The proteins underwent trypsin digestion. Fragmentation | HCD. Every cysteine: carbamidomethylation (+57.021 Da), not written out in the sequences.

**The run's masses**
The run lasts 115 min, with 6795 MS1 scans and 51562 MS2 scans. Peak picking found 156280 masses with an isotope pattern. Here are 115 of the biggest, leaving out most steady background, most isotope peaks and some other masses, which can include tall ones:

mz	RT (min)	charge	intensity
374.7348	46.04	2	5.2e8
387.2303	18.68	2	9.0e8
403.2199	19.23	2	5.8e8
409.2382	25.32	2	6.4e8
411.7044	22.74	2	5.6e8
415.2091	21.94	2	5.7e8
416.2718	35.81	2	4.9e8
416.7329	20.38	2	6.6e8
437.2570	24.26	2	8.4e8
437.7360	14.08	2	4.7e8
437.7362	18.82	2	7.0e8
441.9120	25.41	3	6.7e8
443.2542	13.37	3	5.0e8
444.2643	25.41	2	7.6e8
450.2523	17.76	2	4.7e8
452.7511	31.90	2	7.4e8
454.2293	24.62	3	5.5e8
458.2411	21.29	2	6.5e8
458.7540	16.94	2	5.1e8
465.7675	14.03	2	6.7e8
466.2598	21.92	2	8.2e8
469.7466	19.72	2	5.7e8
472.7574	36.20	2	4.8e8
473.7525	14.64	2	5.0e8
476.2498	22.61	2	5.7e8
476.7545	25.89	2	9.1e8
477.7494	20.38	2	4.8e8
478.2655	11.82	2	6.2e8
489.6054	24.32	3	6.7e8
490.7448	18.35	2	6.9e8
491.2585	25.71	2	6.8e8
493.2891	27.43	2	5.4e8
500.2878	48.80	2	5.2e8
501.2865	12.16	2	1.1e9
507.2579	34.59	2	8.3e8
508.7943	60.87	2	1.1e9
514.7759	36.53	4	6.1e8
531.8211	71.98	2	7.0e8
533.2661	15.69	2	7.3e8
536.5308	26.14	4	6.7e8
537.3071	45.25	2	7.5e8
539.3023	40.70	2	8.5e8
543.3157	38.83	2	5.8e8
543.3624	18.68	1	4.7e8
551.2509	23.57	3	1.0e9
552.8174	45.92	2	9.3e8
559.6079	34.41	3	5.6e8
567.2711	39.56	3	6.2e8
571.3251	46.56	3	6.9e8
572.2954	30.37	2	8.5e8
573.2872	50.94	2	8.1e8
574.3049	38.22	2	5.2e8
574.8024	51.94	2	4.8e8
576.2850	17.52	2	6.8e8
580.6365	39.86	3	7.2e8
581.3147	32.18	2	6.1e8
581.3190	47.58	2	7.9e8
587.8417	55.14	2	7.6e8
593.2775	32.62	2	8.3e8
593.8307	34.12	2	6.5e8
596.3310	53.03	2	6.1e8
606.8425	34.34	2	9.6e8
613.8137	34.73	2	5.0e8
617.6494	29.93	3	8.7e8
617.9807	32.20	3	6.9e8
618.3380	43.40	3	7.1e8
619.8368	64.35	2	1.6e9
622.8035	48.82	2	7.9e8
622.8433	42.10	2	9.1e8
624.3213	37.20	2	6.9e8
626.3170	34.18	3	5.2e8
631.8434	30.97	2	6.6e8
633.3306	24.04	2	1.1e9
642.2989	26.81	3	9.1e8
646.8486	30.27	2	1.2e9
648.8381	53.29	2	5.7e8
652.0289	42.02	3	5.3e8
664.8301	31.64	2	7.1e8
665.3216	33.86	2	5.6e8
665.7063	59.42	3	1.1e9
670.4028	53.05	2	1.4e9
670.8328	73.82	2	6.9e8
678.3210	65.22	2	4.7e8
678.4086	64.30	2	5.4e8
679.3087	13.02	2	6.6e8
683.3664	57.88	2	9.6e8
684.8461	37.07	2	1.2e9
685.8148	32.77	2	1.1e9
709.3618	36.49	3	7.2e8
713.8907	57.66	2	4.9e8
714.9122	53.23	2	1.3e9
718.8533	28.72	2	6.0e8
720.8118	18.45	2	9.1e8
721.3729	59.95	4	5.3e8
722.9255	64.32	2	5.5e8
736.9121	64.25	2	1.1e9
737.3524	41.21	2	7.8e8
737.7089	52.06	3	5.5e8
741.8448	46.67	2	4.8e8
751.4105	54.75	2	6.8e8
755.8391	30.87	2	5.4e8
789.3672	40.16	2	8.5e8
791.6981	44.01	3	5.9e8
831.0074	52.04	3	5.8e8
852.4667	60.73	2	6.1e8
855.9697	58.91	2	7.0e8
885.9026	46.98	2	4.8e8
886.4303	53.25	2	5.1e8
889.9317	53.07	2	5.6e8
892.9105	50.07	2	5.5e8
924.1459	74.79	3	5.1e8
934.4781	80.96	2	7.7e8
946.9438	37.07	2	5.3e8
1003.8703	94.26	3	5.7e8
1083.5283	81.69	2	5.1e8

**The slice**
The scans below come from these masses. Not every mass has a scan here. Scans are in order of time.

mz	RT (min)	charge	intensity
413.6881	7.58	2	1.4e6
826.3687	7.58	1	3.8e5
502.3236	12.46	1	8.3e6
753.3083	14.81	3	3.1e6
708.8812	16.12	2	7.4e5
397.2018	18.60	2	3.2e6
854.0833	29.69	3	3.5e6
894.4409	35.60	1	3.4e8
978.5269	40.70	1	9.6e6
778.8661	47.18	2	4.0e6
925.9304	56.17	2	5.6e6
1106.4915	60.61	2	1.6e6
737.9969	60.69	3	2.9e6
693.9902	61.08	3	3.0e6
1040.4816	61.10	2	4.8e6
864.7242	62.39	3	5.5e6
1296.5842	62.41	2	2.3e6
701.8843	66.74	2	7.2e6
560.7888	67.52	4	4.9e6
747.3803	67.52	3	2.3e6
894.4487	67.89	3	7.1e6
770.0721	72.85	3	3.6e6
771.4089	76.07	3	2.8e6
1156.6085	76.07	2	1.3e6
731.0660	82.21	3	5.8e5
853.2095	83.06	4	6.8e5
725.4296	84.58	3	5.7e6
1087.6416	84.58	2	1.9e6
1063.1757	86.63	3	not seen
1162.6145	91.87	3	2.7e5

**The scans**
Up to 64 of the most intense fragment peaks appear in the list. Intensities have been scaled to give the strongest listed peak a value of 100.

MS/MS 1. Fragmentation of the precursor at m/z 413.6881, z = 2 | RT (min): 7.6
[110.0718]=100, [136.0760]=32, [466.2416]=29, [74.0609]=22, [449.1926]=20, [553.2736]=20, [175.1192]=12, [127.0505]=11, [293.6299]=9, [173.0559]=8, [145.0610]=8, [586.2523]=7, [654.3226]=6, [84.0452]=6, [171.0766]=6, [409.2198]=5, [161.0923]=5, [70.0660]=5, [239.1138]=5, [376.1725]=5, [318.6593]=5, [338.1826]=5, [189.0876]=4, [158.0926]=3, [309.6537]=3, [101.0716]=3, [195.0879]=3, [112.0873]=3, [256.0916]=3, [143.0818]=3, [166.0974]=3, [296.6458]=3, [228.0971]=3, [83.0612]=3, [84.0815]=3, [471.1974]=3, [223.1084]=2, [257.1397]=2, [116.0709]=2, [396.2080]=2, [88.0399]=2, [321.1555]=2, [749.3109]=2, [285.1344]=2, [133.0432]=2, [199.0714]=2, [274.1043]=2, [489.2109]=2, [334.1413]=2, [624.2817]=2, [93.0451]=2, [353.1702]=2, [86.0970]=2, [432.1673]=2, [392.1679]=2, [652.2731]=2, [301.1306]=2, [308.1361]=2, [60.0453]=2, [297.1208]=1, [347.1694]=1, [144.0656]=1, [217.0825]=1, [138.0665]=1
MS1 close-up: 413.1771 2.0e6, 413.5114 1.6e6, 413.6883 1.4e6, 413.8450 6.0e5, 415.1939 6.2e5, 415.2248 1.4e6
Peak identities:
60.0453: imm(S)
74.0609: imm(T)
88.0399: imm(D)
112.0873: imm(R-NH3)
136.0760: imm(Y)
145.0610: a2
158.0926: y1-NH3
173.0559: b2
175.1192: y1
256.0916: b3-H2O
274.1043: b3
318.6593: y6-H2O 2+
321.1555: y2-NH3
338.1826: y2
376.1725: y7-H2O 2+
409.2198: y3
466.2416: y4
553.2736: y5
654.3226: y6
Proposed peptides:
  GDTSGAYR: 0.99

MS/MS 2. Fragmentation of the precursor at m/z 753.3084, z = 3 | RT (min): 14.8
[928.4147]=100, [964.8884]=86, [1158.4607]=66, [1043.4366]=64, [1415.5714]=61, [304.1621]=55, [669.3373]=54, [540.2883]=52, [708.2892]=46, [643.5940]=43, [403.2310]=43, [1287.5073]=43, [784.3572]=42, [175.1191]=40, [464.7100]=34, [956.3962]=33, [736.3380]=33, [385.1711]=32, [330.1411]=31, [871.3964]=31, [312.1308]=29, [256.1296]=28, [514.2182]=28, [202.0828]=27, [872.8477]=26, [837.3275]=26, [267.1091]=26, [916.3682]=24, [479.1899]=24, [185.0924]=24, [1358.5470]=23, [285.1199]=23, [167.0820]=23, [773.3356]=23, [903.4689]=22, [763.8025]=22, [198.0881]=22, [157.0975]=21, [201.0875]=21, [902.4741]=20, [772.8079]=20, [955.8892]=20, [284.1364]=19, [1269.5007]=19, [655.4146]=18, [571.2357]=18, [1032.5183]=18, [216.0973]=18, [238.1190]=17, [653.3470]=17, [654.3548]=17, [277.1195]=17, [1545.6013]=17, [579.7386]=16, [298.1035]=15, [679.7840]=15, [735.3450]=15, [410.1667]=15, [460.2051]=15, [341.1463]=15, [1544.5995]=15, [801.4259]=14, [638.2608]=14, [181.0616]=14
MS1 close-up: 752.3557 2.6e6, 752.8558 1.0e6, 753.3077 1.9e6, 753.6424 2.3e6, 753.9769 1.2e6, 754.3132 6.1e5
Peak identities: no assignments
Proposed peptides: unassigned

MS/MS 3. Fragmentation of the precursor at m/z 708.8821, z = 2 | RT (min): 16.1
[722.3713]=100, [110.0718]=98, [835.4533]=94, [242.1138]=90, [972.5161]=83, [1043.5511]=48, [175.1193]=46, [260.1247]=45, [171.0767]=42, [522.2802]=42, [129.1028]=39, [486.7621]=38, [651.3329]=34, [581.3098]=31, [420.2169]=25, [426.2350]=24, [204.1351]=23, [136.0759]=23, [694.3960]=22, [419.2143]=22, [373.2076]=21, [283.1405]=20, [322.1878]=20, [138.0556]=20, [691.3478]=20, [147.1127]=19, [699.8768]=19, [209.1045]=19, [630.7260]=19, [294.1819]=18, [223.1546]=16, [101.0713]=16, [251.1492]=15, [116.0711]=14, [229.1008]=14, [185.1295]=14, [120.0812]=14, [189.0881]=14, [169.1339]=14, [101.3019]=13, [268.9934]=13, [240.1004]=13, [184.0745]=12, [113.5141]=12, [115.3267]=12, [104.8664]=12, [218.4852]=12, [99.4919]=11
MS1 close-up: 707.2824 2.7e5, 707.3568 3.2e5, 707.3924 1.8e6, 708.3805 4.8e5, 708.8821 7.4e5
Peak identities:
110.0718: imm(H)
171.0767: b2-H2O
175.1193: y1
185.1295: int. AL
189.0881: b2
209.1045: int. AH
223.1546: int. HL-CO
242.1138: b3-H2O
251.1492: int. HL
260.1247: b3
322.1878: int. LAH
373.2076: b4
426.2350: b5-H2O
486.7621: y9 2+
522.2802: y10 2+
581.3098: b6
651.3329: y6
694.3960: b7
722.3713: y7
835.4533: y8
972.5161: y9
1043.5511: y10
Proposed peptides:
  STALAHLANGPHAR via the M+1 peak: 0.99

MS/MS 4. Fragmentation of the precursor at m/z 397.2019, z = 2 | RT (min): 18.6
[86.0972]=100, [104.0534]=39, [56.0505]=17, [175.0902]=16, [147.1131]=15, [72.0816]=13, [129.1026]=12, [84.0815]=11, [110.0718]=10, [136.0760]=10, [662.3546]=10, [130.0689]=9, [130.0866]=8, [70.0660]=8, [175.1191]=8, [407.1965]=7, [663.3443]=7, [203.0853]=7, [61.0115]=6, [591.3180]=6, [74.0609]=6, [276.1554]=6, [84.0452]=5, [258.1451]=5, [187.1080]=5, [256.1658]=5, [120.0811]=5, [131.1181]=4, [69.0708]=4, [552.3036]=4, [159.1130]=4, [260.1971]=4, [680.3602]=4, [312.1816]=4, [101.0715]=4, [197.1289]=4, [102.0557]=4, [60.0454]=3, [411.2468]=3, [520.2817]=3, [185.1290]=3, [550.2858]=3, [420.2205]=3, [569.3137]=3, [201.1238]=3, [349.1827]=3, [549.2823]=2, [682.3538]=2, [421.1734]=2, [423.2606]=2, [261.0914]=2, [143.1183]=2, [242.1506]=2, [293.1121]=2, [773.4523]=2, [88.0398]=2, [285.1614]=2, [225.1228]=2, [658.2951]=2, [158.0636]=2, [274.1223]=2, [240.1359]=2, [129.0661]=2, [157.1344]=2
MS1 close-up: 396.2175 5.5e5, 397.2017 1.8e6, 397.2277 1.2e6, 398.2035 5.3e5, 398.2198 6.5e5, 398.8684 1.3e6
Peak identities:
84.0452: imm(E-H2O)
84.0815: imm(K-NH3)
86.0972: imm(L/I)
102.0557: imm(E)
104.0534: imm(M)
129.1026: y1-H2O
130.0866: y1-NH3
147.1131: y1
157.1344: int. AL-CO
175.0902: a2
185.1290: int. AL
203.0853: b2
256.1658: int. AAL
258.1451: y2-H2O
261.0914: int. ME
274.1223: b3
276.1554: y2
407.1965: y3
520.2817: y4
591.3180: y5
662.3546: y6
Proposed peptides:
  MAALMEK: 0.99

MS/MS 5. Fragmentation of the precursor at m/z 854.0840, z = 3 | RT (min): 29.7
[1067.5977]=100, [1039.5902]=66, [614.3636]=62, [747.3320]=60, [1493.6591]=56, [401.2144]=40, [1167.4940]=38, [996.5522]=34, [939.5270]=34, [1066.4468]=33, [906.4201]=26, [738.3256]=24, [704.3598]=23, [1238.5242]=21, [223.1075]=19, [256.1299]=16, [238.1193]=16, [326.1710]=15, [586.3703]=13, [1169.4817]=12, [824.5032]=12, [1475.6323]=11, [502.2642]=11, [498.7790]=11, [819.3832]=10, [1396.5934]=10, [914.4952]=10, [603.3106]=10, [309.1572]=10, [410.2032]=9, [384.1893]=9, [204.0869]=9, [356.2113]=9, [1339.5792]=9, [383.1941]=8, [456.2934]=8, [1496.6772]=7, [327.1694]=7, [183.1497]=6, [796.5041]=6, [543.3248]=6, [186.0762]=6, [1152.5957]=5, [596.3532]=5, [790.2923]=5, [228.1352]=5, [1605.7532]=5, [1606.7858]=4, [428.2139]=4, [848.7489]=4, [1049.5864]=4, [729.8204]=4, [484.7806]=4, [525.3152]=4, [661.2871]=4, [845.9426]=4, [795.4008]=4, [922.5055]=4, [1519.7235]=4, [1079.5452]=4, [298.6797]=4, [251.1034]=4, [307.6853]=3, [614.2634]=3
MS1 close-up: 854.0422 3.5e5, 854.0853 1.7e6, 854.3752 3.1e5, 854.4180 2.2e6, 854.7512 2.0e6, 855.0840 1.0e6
Peak identities:
238.1193: int. SAP-H2O
256.1299: int. SAP
298.6797: b6-H2O 2+
307.6853: b6 2+
326.1710: int. PID
327.1694: int. APGT
356.2113: b7 2+
383.1941: int. PIDG
384.1893: y3-NH3
401.2144: y3
428.2139: int. PGTAT
456.2934: b4
498.7790: b10 2+
502.2642: y4
525.3152: b5-H2O
543.3248: b5
586.3703: a6
596.3532: b6-H2O
603.3106: y5
614.3636: b6
661.2871: y12-H2O 2+
704.3598: y6
738.3256: y14-H2O 2+
747.3320: y14 2+
796.5041: a8
819.3832: y7
824.5032: b8
906.4201: y8
922.5055: b9-NH3
939.5270: b9
996.5522: b10
1039.5902: a11
1049.5864: b11-H2O
1066.4468: y9
1067.5977: b11
1167.4940: y10
1238.5242: y11
1339.5792: y12
1396.5934: y13
1475.6323: y14-H2O
1493.6591: y14
Proposed peptides:
  RTVVSAPIDGAPGTATCSDTTTPER: 0.99

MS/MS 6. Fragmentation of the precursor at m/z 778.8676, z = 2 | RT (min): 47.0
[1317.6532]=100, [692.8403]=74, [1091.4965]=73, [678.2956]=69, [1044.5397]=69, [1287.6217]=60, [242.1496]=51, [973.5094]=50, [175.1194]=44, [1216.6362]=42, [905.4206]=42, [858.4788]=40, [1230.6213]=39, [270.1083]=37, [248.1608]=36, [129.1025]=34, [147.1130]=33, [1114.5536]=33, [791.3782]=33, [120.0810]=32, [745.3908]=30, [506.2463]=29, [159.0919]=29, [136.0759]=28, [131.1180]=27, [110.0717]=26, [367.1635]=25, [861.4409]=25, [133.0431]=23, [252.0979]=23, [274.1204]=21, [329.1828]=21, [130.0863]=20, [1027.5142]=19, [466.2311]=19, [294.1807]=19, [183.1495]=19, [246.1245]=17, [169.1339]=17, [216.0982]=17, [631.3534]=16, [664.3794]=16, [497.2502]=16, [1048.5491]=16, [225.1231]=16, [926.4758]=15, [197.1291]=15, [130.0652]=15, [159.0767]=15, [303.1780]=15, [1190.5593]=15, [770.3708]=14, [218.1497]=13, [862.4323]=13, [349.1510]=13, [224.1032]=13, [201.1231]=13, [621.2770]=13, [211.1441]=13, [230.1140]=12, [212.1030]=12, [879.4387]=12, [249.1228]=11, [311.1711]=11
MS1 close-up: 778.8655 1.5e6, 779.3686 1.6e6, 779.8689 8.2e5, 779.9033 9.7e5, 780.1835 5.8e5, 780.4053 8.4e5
Peak identities:
129.1025: y1-H2O
130.0863: y1-NH3
147.1130: y1
159.0919: imm(W)
248.1608: y2
252.0979: b3-H2O
270.1083: b3
294.1807: int. PPV
349.1510: b4-H2O
367.1635: b4
466.2311: b5
497.2502: int. PVWN
506.2463: y4
621.2770: y5
678.2956: y6
692.8403: y12 2+
791.3782: y7
879.4387: b8
905.4206: y8
1091.4965: y9
1190.5593: y10
1287.6217: y11
Proposed peptides:
  DGPPVWNIGDEETK: 0.99

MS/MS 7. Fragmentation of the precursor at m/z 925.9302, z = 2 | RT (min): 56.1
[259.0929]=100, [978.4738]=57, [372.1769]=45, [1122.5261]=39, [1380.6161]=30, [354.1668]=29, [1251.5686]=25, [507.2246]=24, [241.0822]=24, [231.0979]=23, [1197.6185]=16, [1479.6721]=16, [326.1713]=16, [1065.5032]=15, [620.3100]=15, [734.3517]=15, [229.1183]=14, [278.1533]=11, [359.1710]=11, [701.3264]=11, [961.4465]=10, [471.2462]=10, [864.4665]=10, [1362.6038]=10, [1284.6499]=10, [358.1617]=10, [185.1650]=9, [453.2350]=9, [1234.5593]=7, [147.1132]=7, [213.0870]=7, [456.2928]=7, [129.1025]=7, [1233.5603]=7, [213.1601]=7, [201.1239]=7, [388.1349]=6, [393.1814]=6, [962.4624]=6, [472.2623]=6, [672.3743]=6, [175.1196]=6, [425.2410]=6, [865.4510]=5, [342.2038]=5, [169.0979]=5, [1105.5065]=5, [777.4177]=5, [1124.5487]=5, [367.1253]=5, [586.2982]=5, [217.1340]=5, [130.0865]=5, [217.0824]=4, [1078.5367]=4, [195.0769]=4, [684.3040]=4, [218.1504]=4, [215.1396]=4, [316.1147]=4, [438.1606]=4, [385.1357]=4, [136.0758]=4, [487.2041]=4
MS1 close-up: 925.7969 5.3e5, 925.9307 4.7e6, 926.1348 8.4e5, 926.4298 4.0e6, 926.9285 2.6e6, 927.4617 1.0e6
Peak identities:
129.1025: y1-H2O
130.0865: y1-NH3
147.1132: y1
185.1650: int. IV-CO
201.1239: int. VE-CO
213.1601: int. IV
229.1183: int. VE
231.0979: a2
241.0822: b2-H2O
259.0929: b2
278.1533: y2
316.1147: int. EEG
342.2038: int. EIV
354.1668: b3-H2O
358.1617: int. VEE
359.1710: int. PFN
372.1769: b3
393.1814: y3
453.2350: b4-H2O
471.2462: b4
507.2246: y4
586.2982: int. PFNLN
620.3100: y5
701.3264: int. PFNLND
734.3517: y6
961.4465: y8-NH3
978.4738: y8
1065.5032: y9
1105.5065: y10-NH3
1122.5261: y10
1233.5603: y11-H2O
1234.5593: y11-H2O iso1
1251.5686: y11
1362.6038: y12-H2O
1380.6161: y12
1479.6721: y13
Proposed peptides:
  EEIVEEGSPFNLNDMK: 0.99

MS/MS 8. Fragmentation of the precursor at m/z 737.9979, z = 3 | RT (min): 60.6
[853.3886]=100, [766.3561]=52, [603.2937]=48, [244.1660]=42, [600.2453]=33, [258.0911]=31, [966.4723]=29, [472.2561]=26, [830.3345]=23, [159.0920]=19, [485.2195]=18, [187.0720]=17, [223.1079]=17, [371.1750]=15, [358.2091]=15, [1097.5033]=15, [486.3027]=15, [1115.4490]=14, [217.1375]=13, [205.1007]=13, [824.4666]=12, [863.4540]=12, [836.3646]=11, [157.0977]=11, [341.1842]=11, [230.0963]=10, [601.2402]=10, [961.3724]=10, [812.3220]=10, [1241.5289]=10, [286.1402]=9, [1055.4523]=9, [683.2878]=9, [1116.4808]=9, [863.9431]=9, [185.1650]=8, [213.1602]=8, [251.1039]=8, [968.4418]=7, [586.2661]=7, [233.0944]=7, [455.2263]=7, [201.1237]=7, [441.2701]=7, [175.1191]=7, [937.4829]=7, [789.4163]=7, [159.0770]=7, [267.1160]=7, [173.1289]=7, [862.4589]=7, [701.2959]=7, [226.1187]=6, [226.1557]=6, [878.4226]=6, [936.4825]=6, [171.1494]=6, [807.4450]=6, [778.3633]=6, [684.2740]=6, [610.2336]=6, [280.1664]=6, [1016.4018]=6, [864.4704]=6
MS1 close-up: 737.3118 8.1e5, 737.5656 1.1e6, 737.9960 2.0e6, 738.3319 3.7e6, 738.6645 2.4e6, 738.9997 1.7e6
Peak identities:
159.0770: a2
173.1289: int. LS-CO
187.0720: b2
201.1237: int. LS
223.1079: int. SY-CO
226.1557: y2-H2O
230.0963: int. PC-CO
233.0944: int. SY-H2O
244.1660: y2
251.1039: int. SY
258.0911: int. PC
286.1402: b3
341.1842: y3-NH3
358.2091: y3
371.1750: int. PCL
455.2263: y4-NH3
472.2561: y4
485.2195: int. PCLN
586.2661: y5-NH3
600.2453: int. PCLND
603.2937: y5
701.2959: int. PCLNDT
766.3561: y6
836.3646: y7-NH3
853.3886: y7
966.4723: y8
1097.5033: y9
Proposed peptides:
  ADVPCLNDTEMLSYMNNPK: 0.99

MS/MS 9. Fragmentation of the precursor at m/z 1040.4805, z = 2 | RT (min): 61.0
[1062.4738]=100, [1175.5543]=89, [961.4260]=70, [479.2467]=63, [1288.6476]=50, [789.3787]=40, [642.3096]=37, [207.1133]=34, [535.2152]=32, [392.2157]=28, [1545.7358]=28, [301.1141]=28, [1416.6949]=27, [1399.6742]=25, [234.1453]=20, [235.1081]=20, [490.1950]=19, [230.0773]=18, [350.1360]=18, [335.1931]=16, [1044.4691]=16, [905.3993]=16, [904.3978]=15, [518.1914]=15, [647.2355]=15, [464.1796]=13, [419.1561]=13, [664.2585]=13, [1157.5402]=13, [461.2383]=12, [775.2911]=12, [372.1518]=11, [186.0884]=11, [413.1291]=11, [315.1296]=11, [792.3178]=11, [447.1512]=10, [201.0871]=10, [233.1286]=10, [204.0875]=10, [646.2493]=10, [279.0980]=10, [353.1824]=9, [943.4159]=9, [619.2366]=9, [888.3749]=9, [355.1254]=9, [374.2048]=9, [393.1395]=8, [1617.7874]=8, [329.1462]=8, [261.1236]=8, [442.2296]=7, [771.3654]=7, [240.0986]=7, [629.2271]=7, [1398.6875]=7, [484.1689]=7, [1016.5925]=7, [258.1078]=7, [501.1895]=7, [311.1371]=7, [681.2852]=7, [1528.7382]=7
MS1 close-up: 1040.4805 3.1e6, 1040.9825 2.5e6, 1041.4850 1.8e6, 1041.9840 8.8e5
Peak identities:
186.0884: int. NA
201.0871: int. AE
207.1133: a2
230.0773: int. DN
234.1453: y2
235.1081: b2
240.0986: int. EQ-H2O
258.1078: int. EQ
279.0980: int. YD
301.1141: int. DNA
311.1371: int. FY
315.1296: int. NAE
329.1462: int. AEQ
335.1931: y3
350.1360: b3
374.2048: y4-H2O
392.2157: y4
393.1395: int. YDN
442.2296: int. AEQL
447.1512: b4-NH3
461.2383: y5-H2O
464.1796: b4
479.2467: y5
518.1914: b5-NH3
535.2152: b5
642.3096: y6
646.2493: b6-H2O
647.2355: b6-NH3
664.2585: b6
771.3654: y7-H2O
775.2911: b7-NH3
789.3787: y7
792.3178: b7
888.3749: b8-NH3
904.3978: y8
905.3993: b8
943.4159: y9-H2O
961.4260: y9
1044.4691: y10-H2O
1062.4738: y10
1157.5402: y11-H2O
1175.5543: y11
1288.6476: y12
1398.6875: y13-H2O
1399.6742: y13-NH3
1416.6949: y13
1545.7358: y14
Proposed peptides:
  AYDNAEQLLTGDFYSGTSK: 0.99

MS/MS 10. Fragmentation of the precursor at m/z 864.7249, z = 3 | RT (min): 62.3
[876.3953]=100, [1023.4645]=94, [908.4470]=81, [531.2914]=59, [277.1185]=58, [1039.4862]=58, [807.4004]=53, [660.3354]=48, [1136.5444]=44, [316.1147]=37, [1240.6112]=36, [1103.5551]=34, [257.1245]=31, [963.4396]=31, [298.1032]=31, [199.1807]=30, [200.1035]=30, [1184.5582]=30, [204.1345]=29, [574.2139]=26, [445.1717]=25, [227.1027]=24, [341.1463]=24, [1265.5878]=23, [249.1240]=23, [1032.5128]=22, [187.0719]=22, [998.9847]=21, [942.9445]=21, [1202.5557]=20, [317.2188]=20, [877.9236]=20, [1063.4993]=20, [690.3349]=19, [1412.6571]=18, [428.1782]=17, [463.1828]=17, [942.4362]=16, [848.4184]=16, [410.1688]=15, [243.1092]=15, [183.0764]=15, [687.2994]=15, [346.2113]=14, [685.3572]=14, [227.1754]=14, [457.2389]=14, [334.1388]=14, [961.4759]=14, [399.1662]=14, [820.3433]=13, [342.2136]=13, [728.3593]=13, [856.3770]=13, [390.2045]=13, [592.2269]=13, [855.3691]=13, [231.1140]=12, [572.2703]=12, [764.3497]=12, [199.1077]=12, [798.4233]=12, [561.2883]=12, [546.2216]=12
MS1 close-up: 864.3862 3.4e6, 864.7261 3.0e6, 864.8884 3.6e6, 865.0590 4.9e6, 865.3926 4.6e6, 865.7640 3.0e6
Peak identities:
183.0764: b2-NH3
200.1035: b2
257.1245: b3
334.1388: int. FEG
341.1463: int. PEN
346.2113: y3
428.1782: int. PENS
457.2389: b5
531.2914: y5
572.2703: b6
660.3354: y6
685.3572: b7
807.4004: y7
848.4184: b8
908.4470: y8
963.4396: b9
1039.4862: y9
1184.5582: y10-H2O
1202.5557: y10
Proposed peptides:
  AQGLSDLYDPENSYMTFEGQQAK: 0.99
Looks chimeric with: EGEFELFGEEDEIGK [z=2] - b2 187.0719, y2 204.1345, b3 316.1147, y3 317.2188, b4 463.1828, y5 561.2883, b5 592.2269, y6 690.3349, y8 876.3953, y9 1023.4645, y10 1136.5444, y11 1265.5878, y12 1412.6571

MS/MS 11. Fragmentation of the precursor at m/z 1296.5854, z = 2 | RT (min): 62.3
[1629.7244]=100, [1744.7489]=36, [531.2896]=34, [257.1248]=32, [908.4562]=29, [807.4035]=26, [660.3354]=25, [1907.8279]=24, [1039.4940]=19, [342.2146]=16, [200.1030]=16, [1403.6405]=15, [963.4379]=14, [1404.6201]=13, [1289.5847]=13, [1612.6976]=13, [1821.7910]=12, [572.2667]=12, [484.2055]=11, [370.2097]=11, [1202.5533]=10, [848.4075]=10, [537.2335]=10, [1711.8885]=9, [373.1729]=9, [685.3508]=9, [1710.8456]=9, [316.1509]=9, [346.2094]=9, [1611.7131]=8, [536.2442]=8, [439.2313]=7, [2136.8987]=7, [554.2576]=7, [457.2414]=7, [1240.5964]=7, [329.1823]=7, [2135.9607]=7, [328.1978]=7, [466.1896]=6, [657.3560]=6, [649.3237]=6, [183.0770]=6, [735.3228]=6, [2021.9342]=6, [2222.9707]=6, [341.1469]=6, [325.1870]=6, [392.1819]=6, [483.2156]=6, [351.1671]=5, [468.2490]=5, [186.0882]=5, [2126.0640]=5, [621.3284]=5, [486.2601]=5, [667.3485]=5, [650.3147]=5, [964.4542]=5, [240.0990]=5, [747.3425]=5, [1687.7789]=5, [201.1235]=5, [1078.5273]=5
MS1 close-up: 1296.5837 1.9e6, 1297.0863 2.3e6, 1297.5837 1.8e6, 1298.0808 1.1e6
The same neutral mass as scan 10, in a different charge state and at about the same time. Shared peaks include scan 10's b9, y3, y5, y6, y7, y8, y9 and y10.
Peak identities:
183.0770: b2-NH3
186.0882: int. QG
200.1030: b2
201.1235: y2-NH3
240.0990: b3-NH3
257.1248: b3
316.1509: int. LSD
328.1978: y3-H2O
329.1823: y3-NH3
341.1469: int. PEN
342.2146: a4
346.2094: y3
370.2097: b4
373.1729: int. GLSD
392.1819: int. DLY
439.2313: b5-H2O
457.2414: b5
531.2896: y5
554.2576: b6-H2O
572.2667: b6
657.3560: a7
660.3354: y6
667.3485: b7-H2O
685.3508: b7
807.4035: y7
848.4075: b8
908.4562: y8
963.4379: b9
1039.4940: y9
1202.5533: y10
1289.5847: y11
1403.6405: y12
1611.7131: y14-H2O
1612.6976: y14-NH3
1629.7244: y14
1744.7489: y15
1907.8279: y16
2135.9607: y18
2222.9707: y19
Proposed peptides:
  AQGLSDLYDPENSYMTFEGQQAK: 0.99

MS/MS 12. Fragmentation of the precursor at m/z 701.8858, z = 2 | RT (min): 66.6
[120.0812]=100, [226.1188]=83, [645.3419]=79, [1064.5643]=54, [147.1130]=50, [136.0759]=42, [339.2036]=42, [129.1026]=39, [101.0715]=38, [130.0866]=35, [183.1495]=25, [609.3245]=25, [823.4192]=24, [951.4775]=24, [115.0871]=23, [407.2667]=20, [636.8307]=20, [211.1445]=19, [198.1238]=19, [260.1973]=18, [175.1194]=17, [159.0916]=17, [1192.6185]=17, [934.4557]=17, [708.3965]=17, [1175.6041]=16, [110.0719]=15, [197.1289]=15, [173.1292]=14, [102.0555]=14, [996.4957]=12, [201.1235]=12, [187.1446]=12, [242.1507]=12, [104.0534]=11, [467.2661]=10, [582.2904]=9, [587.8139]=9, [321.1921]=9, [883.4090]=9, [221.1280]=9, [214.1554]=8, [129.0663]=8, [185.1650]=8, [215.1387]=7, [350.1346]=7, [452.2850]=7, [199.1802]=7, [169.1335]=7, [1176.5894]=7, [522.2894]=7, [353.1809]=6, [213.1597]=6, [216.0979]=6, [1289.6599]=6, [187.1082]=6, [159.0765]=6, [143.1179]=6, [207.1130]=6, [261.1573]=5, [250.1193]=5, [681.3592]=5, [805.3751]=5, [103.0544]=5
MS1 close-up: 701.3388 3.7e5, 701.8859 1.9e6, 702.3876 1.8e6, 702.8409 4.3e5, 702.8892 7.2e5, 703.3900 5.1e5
Peak identities:
101.0715: imm(Q)
120.0812: imm(F)
129.1026: y1-H2O
130.0866: y1-NH3
147.1130: y1
183.1495: a2
187.1082: int. VS
198.1238: int. PQ-CO
211.1445: b2
214.1554: int. QL-CO
226.1188: int. PQ
242.1507: int. QL
260.1973: y2
321.1921: b3-H2O
339.2036: b3
350.1346: int. SDF
407.2667: y3
452.2850: b4
522.2894: y4
582.2904: int. PQLQD
587.8139: y10-H2O 2+
609.3245: y5
636.8307: y11-NH3 2+
645.3419: y11 2+
681.3592: int. PQLQDV
708.3965: y6
823.4192: y7
934.4557: y8-NH3
951.4775: y8
996.4957: b9
1064.5643: y9
1175.6041: y10-NH3
1192.6185: y10
Proposed peptides:
  IPQLQDVSDFLK: 0.99

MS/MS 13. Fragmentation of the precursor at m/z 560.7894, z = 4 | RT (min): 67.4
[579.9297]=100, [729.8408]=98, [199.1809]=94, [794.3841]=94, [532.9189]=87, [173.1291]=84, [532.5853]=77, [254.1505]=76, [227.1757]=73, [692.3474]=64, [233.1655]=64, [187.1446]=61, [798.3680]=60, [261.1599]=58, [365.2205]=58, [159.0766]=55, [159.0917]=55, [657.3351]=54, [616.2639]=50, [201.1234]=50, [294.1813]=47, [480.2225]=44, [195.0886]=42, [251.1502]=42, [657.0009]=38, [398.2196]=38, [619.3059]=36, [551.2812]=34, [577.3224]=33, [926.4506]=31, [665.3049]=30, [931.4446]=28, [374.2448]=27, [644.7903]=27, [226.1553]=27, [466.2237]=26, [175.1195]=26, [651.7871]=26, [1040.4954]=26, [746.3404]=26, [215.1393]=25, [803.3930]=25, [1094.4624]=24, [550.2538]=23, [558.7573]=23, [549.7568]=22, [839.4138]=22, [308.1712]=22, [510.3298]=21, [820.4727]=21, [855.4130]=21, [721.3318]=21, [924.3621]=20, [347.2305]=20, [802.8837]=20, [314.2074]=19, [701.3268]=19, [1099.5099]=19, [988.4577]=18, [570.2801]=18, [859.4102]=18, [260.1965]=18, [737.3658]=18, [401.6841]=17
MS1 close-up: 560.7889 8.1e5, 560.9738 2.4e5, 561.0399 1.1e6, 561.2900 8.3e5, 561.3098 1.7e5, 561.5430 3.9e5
Peak identities:
159.0766: b2
159.0917: imm(W)
254.1505: b3-H2O
294.1813: y2
308.1712: int. LHG
365.2205: y3
374.2448: int. LIF
398.2196: int. FLH
466.2237: y8 2+
532.5853: y15 3+
532.9189: y15 3+ iso1
549.7568: y10-H2O 2+
550.2538: y10-NH3 2+
551.2812: y5
558.7573: y10 2+
570.2801: y16 3+
619.3059: y17 3+
644.7903: y12 2+
657.0009: y18 3+
657.3351: y18 3+ iso1
701.3268: y13 2+
721.3318: y14-NH3 2+
729.8408: y14 2+
737.3658: y6
794.3841: y7
798.3680: y15 2+
931.4446: y8
988.4577: y9
1099.5099: y10-NH3
Proposed peptides:
  GTLIFLHGLGDQGHGWADAFK: 0.99
Looks chimeric with: SIIITINSFDTELSK [z=3] - b2 201.1234, b3 314.2074, y3 347.2305, y5 577.3224, y6 692.3474, y7 839.4138, y8 926.4506, y9 1040.4954

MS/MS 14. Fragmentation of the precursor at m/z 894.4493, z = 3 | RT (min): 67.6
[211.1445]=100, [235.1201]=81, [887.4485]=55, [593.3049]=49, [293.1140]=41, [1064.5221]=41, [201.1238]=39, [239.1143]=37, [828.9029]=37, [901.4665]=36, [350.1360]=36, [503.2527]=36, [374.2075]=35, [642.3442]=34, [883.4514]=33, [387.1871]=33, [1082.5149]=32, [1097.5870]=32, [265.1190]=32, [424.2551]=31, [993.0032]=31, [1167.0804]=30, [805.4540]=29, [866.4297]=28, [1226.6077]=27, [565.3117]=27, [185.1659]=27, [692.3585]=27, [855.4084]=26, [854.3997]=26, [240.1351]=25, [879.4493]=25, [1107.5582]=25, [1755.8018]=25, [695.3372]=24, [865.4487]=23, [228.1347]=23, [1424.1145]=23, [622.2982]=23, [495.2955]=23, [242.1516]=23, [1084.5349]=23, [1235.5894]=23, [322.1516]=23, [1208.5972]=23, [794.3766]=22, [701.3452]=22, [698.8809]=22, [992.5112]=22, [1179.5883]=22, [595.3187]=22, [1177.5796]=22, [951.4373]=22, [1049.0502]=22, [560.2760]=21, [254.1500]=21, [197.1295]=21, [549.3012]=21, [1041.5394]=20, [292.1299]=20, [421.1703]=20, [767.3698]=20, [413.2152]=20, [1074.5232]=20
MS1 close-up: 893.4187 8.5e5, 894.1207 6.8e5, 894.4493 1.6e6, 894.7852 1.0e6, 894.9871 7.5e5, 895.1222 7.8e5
Peak identities: no assignments
Proposed peptides: not identified

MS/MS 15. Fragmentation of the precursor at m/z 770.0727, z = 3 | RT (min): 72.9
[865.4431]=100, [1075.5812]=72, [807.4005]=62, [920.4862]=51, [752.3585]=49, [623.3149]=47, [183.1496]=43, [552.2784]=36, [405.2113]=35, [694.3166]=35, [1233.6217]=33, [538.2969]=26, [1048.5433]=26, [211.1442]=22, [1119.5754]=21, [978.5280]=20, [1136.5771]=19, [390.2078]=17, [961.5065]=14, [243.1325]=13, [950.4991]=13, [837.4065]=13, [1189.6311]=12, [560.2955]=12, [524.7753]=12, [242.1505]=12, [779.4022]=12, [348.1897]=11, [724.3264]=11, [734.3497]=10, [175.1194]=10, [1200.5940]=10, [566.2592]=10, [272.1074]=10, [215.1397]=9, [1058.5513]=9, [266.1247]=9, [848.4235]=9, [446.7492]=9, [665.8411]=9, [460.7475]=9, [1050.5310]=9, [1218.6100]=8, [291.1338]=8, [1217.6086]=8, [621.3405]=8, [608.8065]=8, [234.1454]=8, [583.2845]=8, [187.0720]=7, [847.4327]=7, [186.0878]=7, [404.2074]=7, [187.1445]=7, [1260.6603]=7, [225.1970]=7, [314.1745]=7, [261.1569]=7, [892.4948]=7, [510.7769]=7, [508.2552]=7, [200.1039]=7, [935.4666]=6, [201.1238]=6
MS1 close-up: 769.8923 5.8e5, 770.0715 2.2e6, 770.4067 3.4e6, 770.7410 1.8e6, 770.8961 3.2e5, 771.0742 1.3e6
Peak identities:
183.1496: int. PI-CO
186.0878: int. AN
187.0720: b2
200.1039: int. QA
211.1442: int. PI
215.1397: int. EL-CO
234.1454: y2
242.1505: int. QL
243.1325: int. EL
266.1247: int. HQ
314.1745: int. LEA
348.1897: y3
404.2074: b7 2+
405.2113: y4
460.7475: b8 2+
508.2552: int. LEHQ
524.7753: b9 2+
538.2969: y10 2+
552.2784: y5
560.2955: b10 2+
566.2592: b5
608.8065: b11-NH3 2+
623.3149: y6
665.8411: b12 2+
694.3166: b6
734.3497: y7-H2O
752.3585: y7
779.4022: a7
807.4005: b7
847.4327: y8-H2O
848.4235: y8-NH3
865.4431: y8
892.4948: a8
920.4862: b8
961.5065: y9-NH3
978.5280: y9
1048.5433: b9
1058.5513: y10-NH3
1075.5812: y10
1119.5754: b10
1189.6311: y11
1233.6217: b11
1260.6603: y12
Proposed peptides:
  GELEHQLLQANPILEAFGNSK: 0.99

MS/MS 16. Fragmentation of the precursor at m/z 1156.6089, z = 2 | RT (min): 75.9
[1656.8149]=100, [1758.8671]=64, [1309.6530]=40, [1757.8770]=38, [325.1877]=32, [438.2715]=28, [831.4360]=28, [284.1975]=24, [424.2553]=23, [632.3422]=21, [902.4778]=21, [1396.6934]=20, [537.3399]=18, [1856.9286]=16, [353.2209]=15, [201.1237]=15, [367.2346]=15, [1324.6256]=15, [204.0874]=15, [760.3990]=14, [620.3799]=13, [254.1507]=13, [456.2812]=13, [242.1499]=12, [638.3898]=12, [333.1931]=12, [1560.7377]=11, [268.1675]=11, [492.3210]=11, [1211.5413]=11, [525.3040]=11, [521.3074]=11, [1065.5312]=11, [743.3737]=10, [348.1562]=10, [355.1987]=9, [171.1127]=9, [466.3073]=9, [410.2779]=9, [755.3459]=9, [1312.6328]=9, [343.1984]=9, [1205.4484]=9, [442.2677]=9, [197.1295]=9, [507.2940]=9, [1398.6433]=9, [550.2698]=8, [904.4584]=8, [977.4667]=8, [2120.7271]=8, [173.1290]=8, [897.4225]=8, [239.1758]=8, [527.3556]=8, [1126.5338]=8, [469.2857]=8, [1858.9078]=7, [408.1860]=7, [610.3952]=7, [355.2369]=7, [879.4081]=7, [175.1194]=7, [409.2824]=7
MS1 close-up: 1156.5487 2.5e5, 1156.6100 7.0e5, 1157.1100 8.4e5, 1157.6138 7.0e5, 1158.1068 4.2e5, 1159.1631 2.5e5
Peak identities:
171.1127: b2
173.1290: int. TV-CO
201.1237: int. TV
242.1499: int. GLA
284.1975: b3
333.1931: y2
343.1984: int. GLAT
348.1562: int. PYS
355.2369: b4
438.2715: b5-H2O
456.2812: b5
537.3399: b6-H2O
550.2698: int. PFYAA
632.3422: y5
638.3898: b7-H2O
743.3737: y6-NH3
755.3459: int. PYSPFY
760.3990: y6
831.4360: y7
902.4778: y8
1065.5312: y9
1309.6530: y11
1396.6934: y12
1656.8149: y14
1757.8770: y15
1758.8671: y15 iso1
1856.9286: y16
Proposed peptides:
  LGLATVTPYSPFYAAQGEIWK: 0.99

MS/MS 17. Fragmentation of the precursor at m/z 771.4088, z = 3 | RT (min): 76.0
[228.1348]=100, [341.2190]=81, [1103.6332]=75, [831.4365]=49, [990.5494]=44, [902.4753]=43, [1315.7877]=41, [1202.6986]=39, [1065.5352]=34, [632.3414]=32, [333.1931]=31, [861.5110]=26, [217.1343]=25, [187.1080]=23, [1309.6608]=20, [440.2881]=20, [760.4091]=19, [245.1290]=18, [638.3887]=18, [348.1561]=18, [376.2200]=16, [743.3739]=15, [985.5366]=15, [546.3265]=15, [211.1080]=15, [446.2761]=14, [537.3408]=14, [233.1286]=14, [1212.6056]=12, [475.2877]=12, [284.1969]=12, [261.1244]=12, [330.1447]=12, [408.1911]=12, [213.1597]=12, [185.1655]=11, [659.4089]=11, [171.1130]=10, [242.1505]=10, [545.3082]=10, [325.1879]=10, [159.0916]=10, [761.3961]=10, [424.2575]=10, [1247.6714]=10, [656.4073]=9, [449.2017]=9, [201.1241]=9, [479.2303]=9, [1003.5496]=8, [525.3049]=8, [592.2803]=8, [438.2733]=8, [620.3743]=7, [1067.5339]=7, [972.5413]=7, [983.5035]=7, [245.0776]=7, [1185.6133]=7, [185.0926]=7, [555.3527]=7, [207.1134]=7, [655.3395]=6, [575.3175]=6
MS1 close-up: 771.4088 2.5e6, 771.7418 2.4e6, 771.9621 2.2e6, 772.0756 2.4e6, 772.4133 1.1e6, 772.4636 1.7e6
The same neutral mass as scan 16, in a different charge state and at about the same time. Recurring here: scan 16's b3, y2, y5, y6, y7, y8, y9 and y11.
Peak identities:
159.0916: imm(W)
171.1130: b2
242.1505: int. GLA
284.1969: b3
330.1447: int. PYS-H2O
333.1931: y2
348.1561: int. PYS
408.1911: int. PFY
438.2733: b5-H2O
446.2761: y3
449.2017: int. TPYS
479.2303: int. PFYA
537.3408: b6-H2O
555.3527: b6
575.3175: y4
592.2803: int. PYSPF
632.3414: y5
638.3887: b7-H2O
655.3395: y11 2+
656.4073: b7
743.3739: y6-NH3
760.4091: y6
831.4365: y7
902.4753: y8
985.5366: b10-H2O
1003.5496: b10
1065.5352: y9
1212.6056: y10
1247.6714: b12
1309.6608: y11
Proposed peptides:
  LGLATVTPYSPFYAAQGEIWK: 0.99
Looks chimeric with: VQLVIETTLAVAGTK [z=2] - b2 228.1348, b3 341.2190, y4 376.2200, b4 440.2881, y5 475.2877, y6 546.3265, y7 659.4089, y9 861.5110, y10 990.5494, y11 1103.6332, y12 1202.6986, y13 1315.7877

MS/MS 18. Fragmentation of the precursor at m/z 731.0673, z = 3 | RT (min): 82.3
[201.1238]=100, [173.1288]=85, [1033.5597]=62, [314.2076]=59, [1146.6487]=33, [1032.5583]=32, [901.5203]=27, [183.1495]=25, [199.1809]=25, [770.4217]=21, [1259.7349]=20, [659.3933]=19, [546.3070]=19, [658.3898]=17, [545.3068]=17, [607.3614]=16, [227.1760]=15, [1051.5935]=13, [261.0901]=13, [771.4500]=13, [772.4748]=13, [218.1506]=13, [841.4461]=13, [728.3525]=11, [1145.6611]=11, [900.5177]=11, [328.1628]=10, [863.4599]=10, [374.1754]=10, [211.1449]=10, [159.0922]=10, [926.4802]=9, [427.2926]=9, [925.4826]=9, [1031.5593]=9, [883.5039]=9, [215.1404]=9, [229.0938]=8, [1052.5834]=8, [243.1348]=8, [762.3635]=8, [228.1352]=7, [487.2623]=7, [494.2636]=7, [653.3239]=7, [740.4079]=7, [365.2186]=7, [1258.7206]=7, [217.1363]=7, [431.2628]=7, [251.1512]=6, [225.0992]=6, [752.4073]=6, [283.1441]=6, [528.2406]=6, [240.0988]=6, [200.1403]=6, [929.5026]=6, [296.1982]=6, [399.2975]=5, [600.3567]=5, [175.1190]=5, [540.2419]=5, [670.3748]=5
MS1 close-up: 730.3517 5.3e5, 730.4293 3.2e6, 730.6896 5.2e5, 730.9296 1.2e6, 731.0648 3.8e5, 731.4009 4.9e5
Peak identities:
251.1512: b2
528.2406: y5
607.3614: b6
728.3525: y7
752.4073: b7-H2O
770.4217: b7
841.4461: y8
883.5039: b8
1033.5597: y10-H2O
1051.5935: y10
Proposed peptides:
  LHTLAAYLEQPILSISHDLG: 0.90

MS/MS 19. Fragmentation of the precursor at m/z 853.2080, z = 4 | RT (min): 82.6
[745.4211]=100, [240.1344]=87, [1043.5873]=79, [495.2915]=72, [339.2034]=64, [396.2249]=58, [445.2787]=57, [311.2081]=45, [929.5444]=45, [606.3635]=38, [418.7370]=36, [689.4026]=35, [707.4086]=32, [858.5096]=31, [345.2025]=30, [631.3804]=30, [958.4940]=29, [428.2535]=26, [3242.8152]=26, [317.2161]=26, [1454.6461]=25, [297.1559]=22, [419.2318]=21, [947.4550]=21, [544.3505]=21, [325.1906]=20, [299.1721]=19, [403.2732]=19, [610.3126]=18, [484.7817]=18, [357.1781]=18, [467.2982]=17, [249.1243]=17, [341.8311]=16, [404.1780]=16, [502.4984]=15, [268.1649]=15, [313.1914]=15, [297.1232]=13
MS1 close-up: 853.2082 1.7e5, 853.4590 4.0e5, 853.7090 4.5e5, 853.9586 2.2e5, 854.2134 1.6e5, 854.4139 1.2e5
Peak identities:
240.1344: int. PAA
249.1243: int. TF
268.1649: int. VPA
299.1721: int. ANL
317.2161: y3
325.1906: b4
339.2034: int. VPAA
396.2249: b5
419.2318: int. GITF
428.2535: y4-NH3
445.2787: y4
467.2982: a6
495.2915: b6
544.3505: y5
631.3804: y6
745.4211: y7
858.5096: y8
929.5444: y9
1043.5873: y10
Proposed peptides:
  GVPAAVPGITFLSGGQSELDATANLNAINSVQLGK: 0.90

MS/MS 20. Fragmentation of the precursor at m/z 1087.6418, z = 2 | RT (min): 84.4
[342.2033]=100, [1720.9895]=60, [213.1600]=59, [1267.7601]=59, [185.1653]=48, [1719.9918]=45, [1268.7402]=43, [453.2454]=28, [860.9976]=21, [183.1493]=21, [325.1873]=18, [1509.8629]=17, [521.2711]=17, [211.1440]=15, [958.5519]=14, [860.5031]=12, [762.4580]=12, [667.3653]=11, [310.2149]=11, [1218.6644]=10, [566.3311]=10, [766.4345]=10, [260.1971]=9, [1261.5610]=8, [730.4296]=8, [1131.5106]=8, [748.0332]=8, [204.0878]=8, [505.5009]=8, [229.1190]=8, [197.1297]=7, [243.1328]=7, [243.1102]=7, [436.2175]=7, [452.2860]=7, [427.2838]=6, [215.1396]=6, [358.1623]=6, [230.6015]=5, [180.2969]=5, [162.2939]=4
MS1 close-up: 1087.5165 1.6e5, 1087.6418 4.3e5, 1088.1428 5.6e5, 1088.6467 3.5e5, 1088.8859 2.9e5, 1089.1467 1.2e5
Peak identities:
183.1493: int. IP-CO
185.1653: a2
211.1440: int. IP
213.1600: b2
215.1396: int. EI-CO
229.1190: int. VE
243.1102: int. NQ
243.1328: int. EI
260.1971: y2
310.2149: int. PLV
325.1873: int. PLN
342.2033: b3
358.1623: int. VEE
453.2454: int. PLNQ
667.3653: int. PLVVEE
730.4296: y6
860.5031: y15 2+
860.9976: y15 2+ iso1
958.5519: y8
1267.7601: y11
1509.8629: y13
1719.9918: y15
1720.9895: y15 iso1
Proposed peptides:
  IVEIPLNQPLVVEEVIELK: 0.90

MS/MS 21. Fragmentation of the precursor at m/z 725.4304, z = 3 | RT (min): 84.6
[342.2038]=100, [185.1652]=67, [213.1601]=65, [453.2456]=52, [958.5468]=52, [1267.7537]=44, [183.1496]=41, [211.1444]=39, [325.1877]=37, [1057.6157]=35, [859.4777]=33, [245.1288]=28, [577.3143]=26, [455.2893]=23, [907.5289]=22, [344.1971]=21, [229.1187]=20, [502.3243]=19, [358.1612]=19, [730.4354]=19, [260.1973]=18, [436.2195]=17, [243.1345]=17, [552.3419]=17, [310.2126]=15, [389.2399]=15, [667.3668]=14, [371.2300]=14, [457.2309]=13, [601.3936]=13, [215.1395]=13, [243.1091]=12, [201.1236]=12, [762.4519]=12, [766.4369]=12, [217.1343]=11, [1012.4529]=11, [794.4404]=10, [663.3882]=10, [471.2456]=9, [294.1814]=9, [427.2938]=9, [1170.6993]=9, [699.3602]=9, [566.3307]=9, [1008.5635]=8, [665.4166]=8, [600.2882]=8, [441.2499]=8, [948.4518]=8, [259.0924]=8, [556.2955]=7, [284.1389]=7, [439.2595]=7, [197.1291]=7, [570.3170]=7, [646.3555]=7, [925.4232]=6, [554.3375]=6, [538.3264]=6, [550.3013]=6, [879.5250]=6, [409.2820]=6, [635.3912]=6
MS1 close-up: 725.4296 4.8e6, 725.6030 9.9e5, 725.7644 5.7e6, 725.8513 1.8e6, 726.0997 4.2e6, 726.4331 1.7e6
The same neutral mass as scan 20, at another charge and at about the same time. Shared peaks include scan 20's b2, b3, y2, y6, y8 and y11.
Peak identities:
183.1496: int. IP-CO
185.1652: a2
201.1236: int. VE-CO
211.1444: int. IP
213.1601: b2
215.1395: int. EI-CO
229.1187: int. VE
243.1091: int. NQ
243.1345: int. EI
259.0924: int. EE
260.1973: y2
310.2126: int. PLV
325.1877: int. PLN
342.2038: b3
358.1612: int. VEE
371.2300: y3-H2O
389.2399: y3
409.2820: int. PLVV
427.2938: a4
453.2456: int. PLNQ
455.2893: b4
457.2309: int. VVEE
471.2456: int. EEVI
502.3243: y4
538.3264: int. PLVVE
550.3013: int. PLNQP
552.3419: b5
601.3936: y5
663.3882: int. PLNQPL
667.3668: int. PLVVEE
730.4354: y6
859.4777: y7
879.5250: a8
907.5289: b8
958.5468: y8
1057.6157: y9
1170.6993: y10
1267.7537: y11
Proposed peptides:
  IVEIPLNQPLVVEEVIELK: 0.99

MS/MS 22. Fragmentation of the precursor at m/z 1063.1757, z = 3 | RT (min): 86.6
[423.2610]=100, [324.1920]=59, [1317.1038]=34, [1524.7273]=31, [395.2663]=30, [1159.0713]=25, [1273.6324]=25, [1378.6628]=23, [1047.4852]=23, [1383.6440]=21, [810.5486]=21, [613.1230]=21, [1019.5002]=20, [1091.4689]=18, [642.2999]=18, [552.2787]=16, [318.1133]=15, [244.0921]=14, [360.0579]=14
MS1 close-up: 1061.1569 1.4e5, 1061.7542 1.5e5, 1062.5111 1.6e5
Peak identities:
318.1133: int. ADM
423.2610: y3
1273.6324: b11
1524.7273: y26 2+
Proposed peptides:
  HALSIYNRACSGVDRADMHSMYNIYIK via the M+2 peak: 0.40
  HALSIYN[+0.9840]RACSGVDRADMHSMYNIYIK via the M+1 peak: 0.10
  HALSIYNRACSGVDRADMHSMYN[+0.9840]IYIK via the M+1 peak: 0.05
The extra dalton could be deamidation or an isotope peak.

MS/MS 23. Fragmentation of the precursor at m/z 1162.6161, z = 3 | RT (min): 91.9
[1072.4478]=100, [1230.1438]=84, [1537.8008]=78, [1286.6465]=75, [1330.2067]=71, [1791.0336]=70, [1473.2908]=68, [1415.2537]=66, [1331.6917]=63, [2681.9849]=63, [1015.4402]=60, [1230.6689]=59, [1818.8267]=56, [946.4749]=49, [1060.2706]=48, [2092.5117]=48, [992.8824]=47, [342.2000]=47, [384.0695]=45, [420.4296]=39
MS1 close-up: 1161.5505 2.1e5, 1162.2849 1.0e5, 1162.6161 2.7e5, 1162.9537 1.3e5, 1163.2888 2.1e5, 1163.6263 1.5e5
Peak identities:
342.2000: b3
1015.4402: y8
1072.4478: y9
1230.1438: y22 2+
1330.2067: y24 2+
1415.2537: y26 2+
1537.8008: b29-H2O 2+
Proposed peptides:
  IDLAQDGLSIANVRPLIPQALTIGGEYICSMR via the M+1 peak: 0.55

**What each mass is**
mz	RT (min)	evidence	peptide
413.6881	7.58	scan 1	GDTSGAYR
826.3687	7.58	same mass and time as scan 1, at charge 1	GDTSGAYR
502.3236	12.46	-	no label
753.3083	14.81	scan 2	no label
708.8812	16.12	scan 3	STALAHLANGPHAR via the M+1 peak
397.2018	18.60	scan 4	MAALMEK
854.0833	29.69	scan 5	RTVVSAPIDGAPGTATCSDTTTPER
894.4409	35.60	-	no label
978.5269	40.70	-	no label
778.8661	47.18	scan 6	DGPPVWNIGDEETK
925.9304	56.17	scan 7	EEIVEEGSPFNLNDMK
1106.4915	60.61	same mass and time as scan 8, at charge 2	ADVPCLNDTEMLSYMNNPK
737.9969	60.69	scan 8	ADVPCLNDTEMLSYMNNPK
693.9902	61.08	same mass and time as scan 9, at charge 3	AYDNAEQLLTGDFYSGTSK
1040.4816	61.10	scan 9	AYDNAEQLLTGDFYSGTSK
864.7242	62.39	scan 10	AQGLSDLYDPENSYMTFEGQQAK
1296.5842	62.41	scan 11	AQGLSDLYDPENSYMTFEGQQAK
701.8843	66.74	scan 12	IPQLQDVSDFLK
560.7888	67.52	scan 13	GTLIFLHGLGDQGHGWADAFK
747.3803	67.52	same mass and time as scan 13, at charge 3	GTLIFLHGLGDQGHGWADAFK
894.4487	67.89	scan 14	no label
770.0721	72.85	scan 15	GELEHQLLQANPILEAFGNSK
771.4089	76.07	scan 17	LGLATVTPYSPFYAAQGEIWK
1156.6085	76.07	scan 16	LGLATVTPYSPFYAAQGEIWK
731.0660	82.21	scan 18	LHTLAAYLEQPILSISHDLG
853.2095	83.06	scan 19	GVPAAVPGITFLSGGQSELDATANLNAINSVQLGK
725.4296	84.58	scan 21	IVEIPLNQPLVVEEVIELK
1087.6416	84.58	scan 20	IVEIPLNQPLVVEEVIELK
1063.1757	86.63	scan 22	HALSIYNRACSGVDRADMHSMYNIYIK via the M+2 peak (only a guess)
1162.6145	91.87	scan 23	IDLAQDGLSIANVRPLIPQALTIGGEYICSMR via the M+1 peak (uncertain)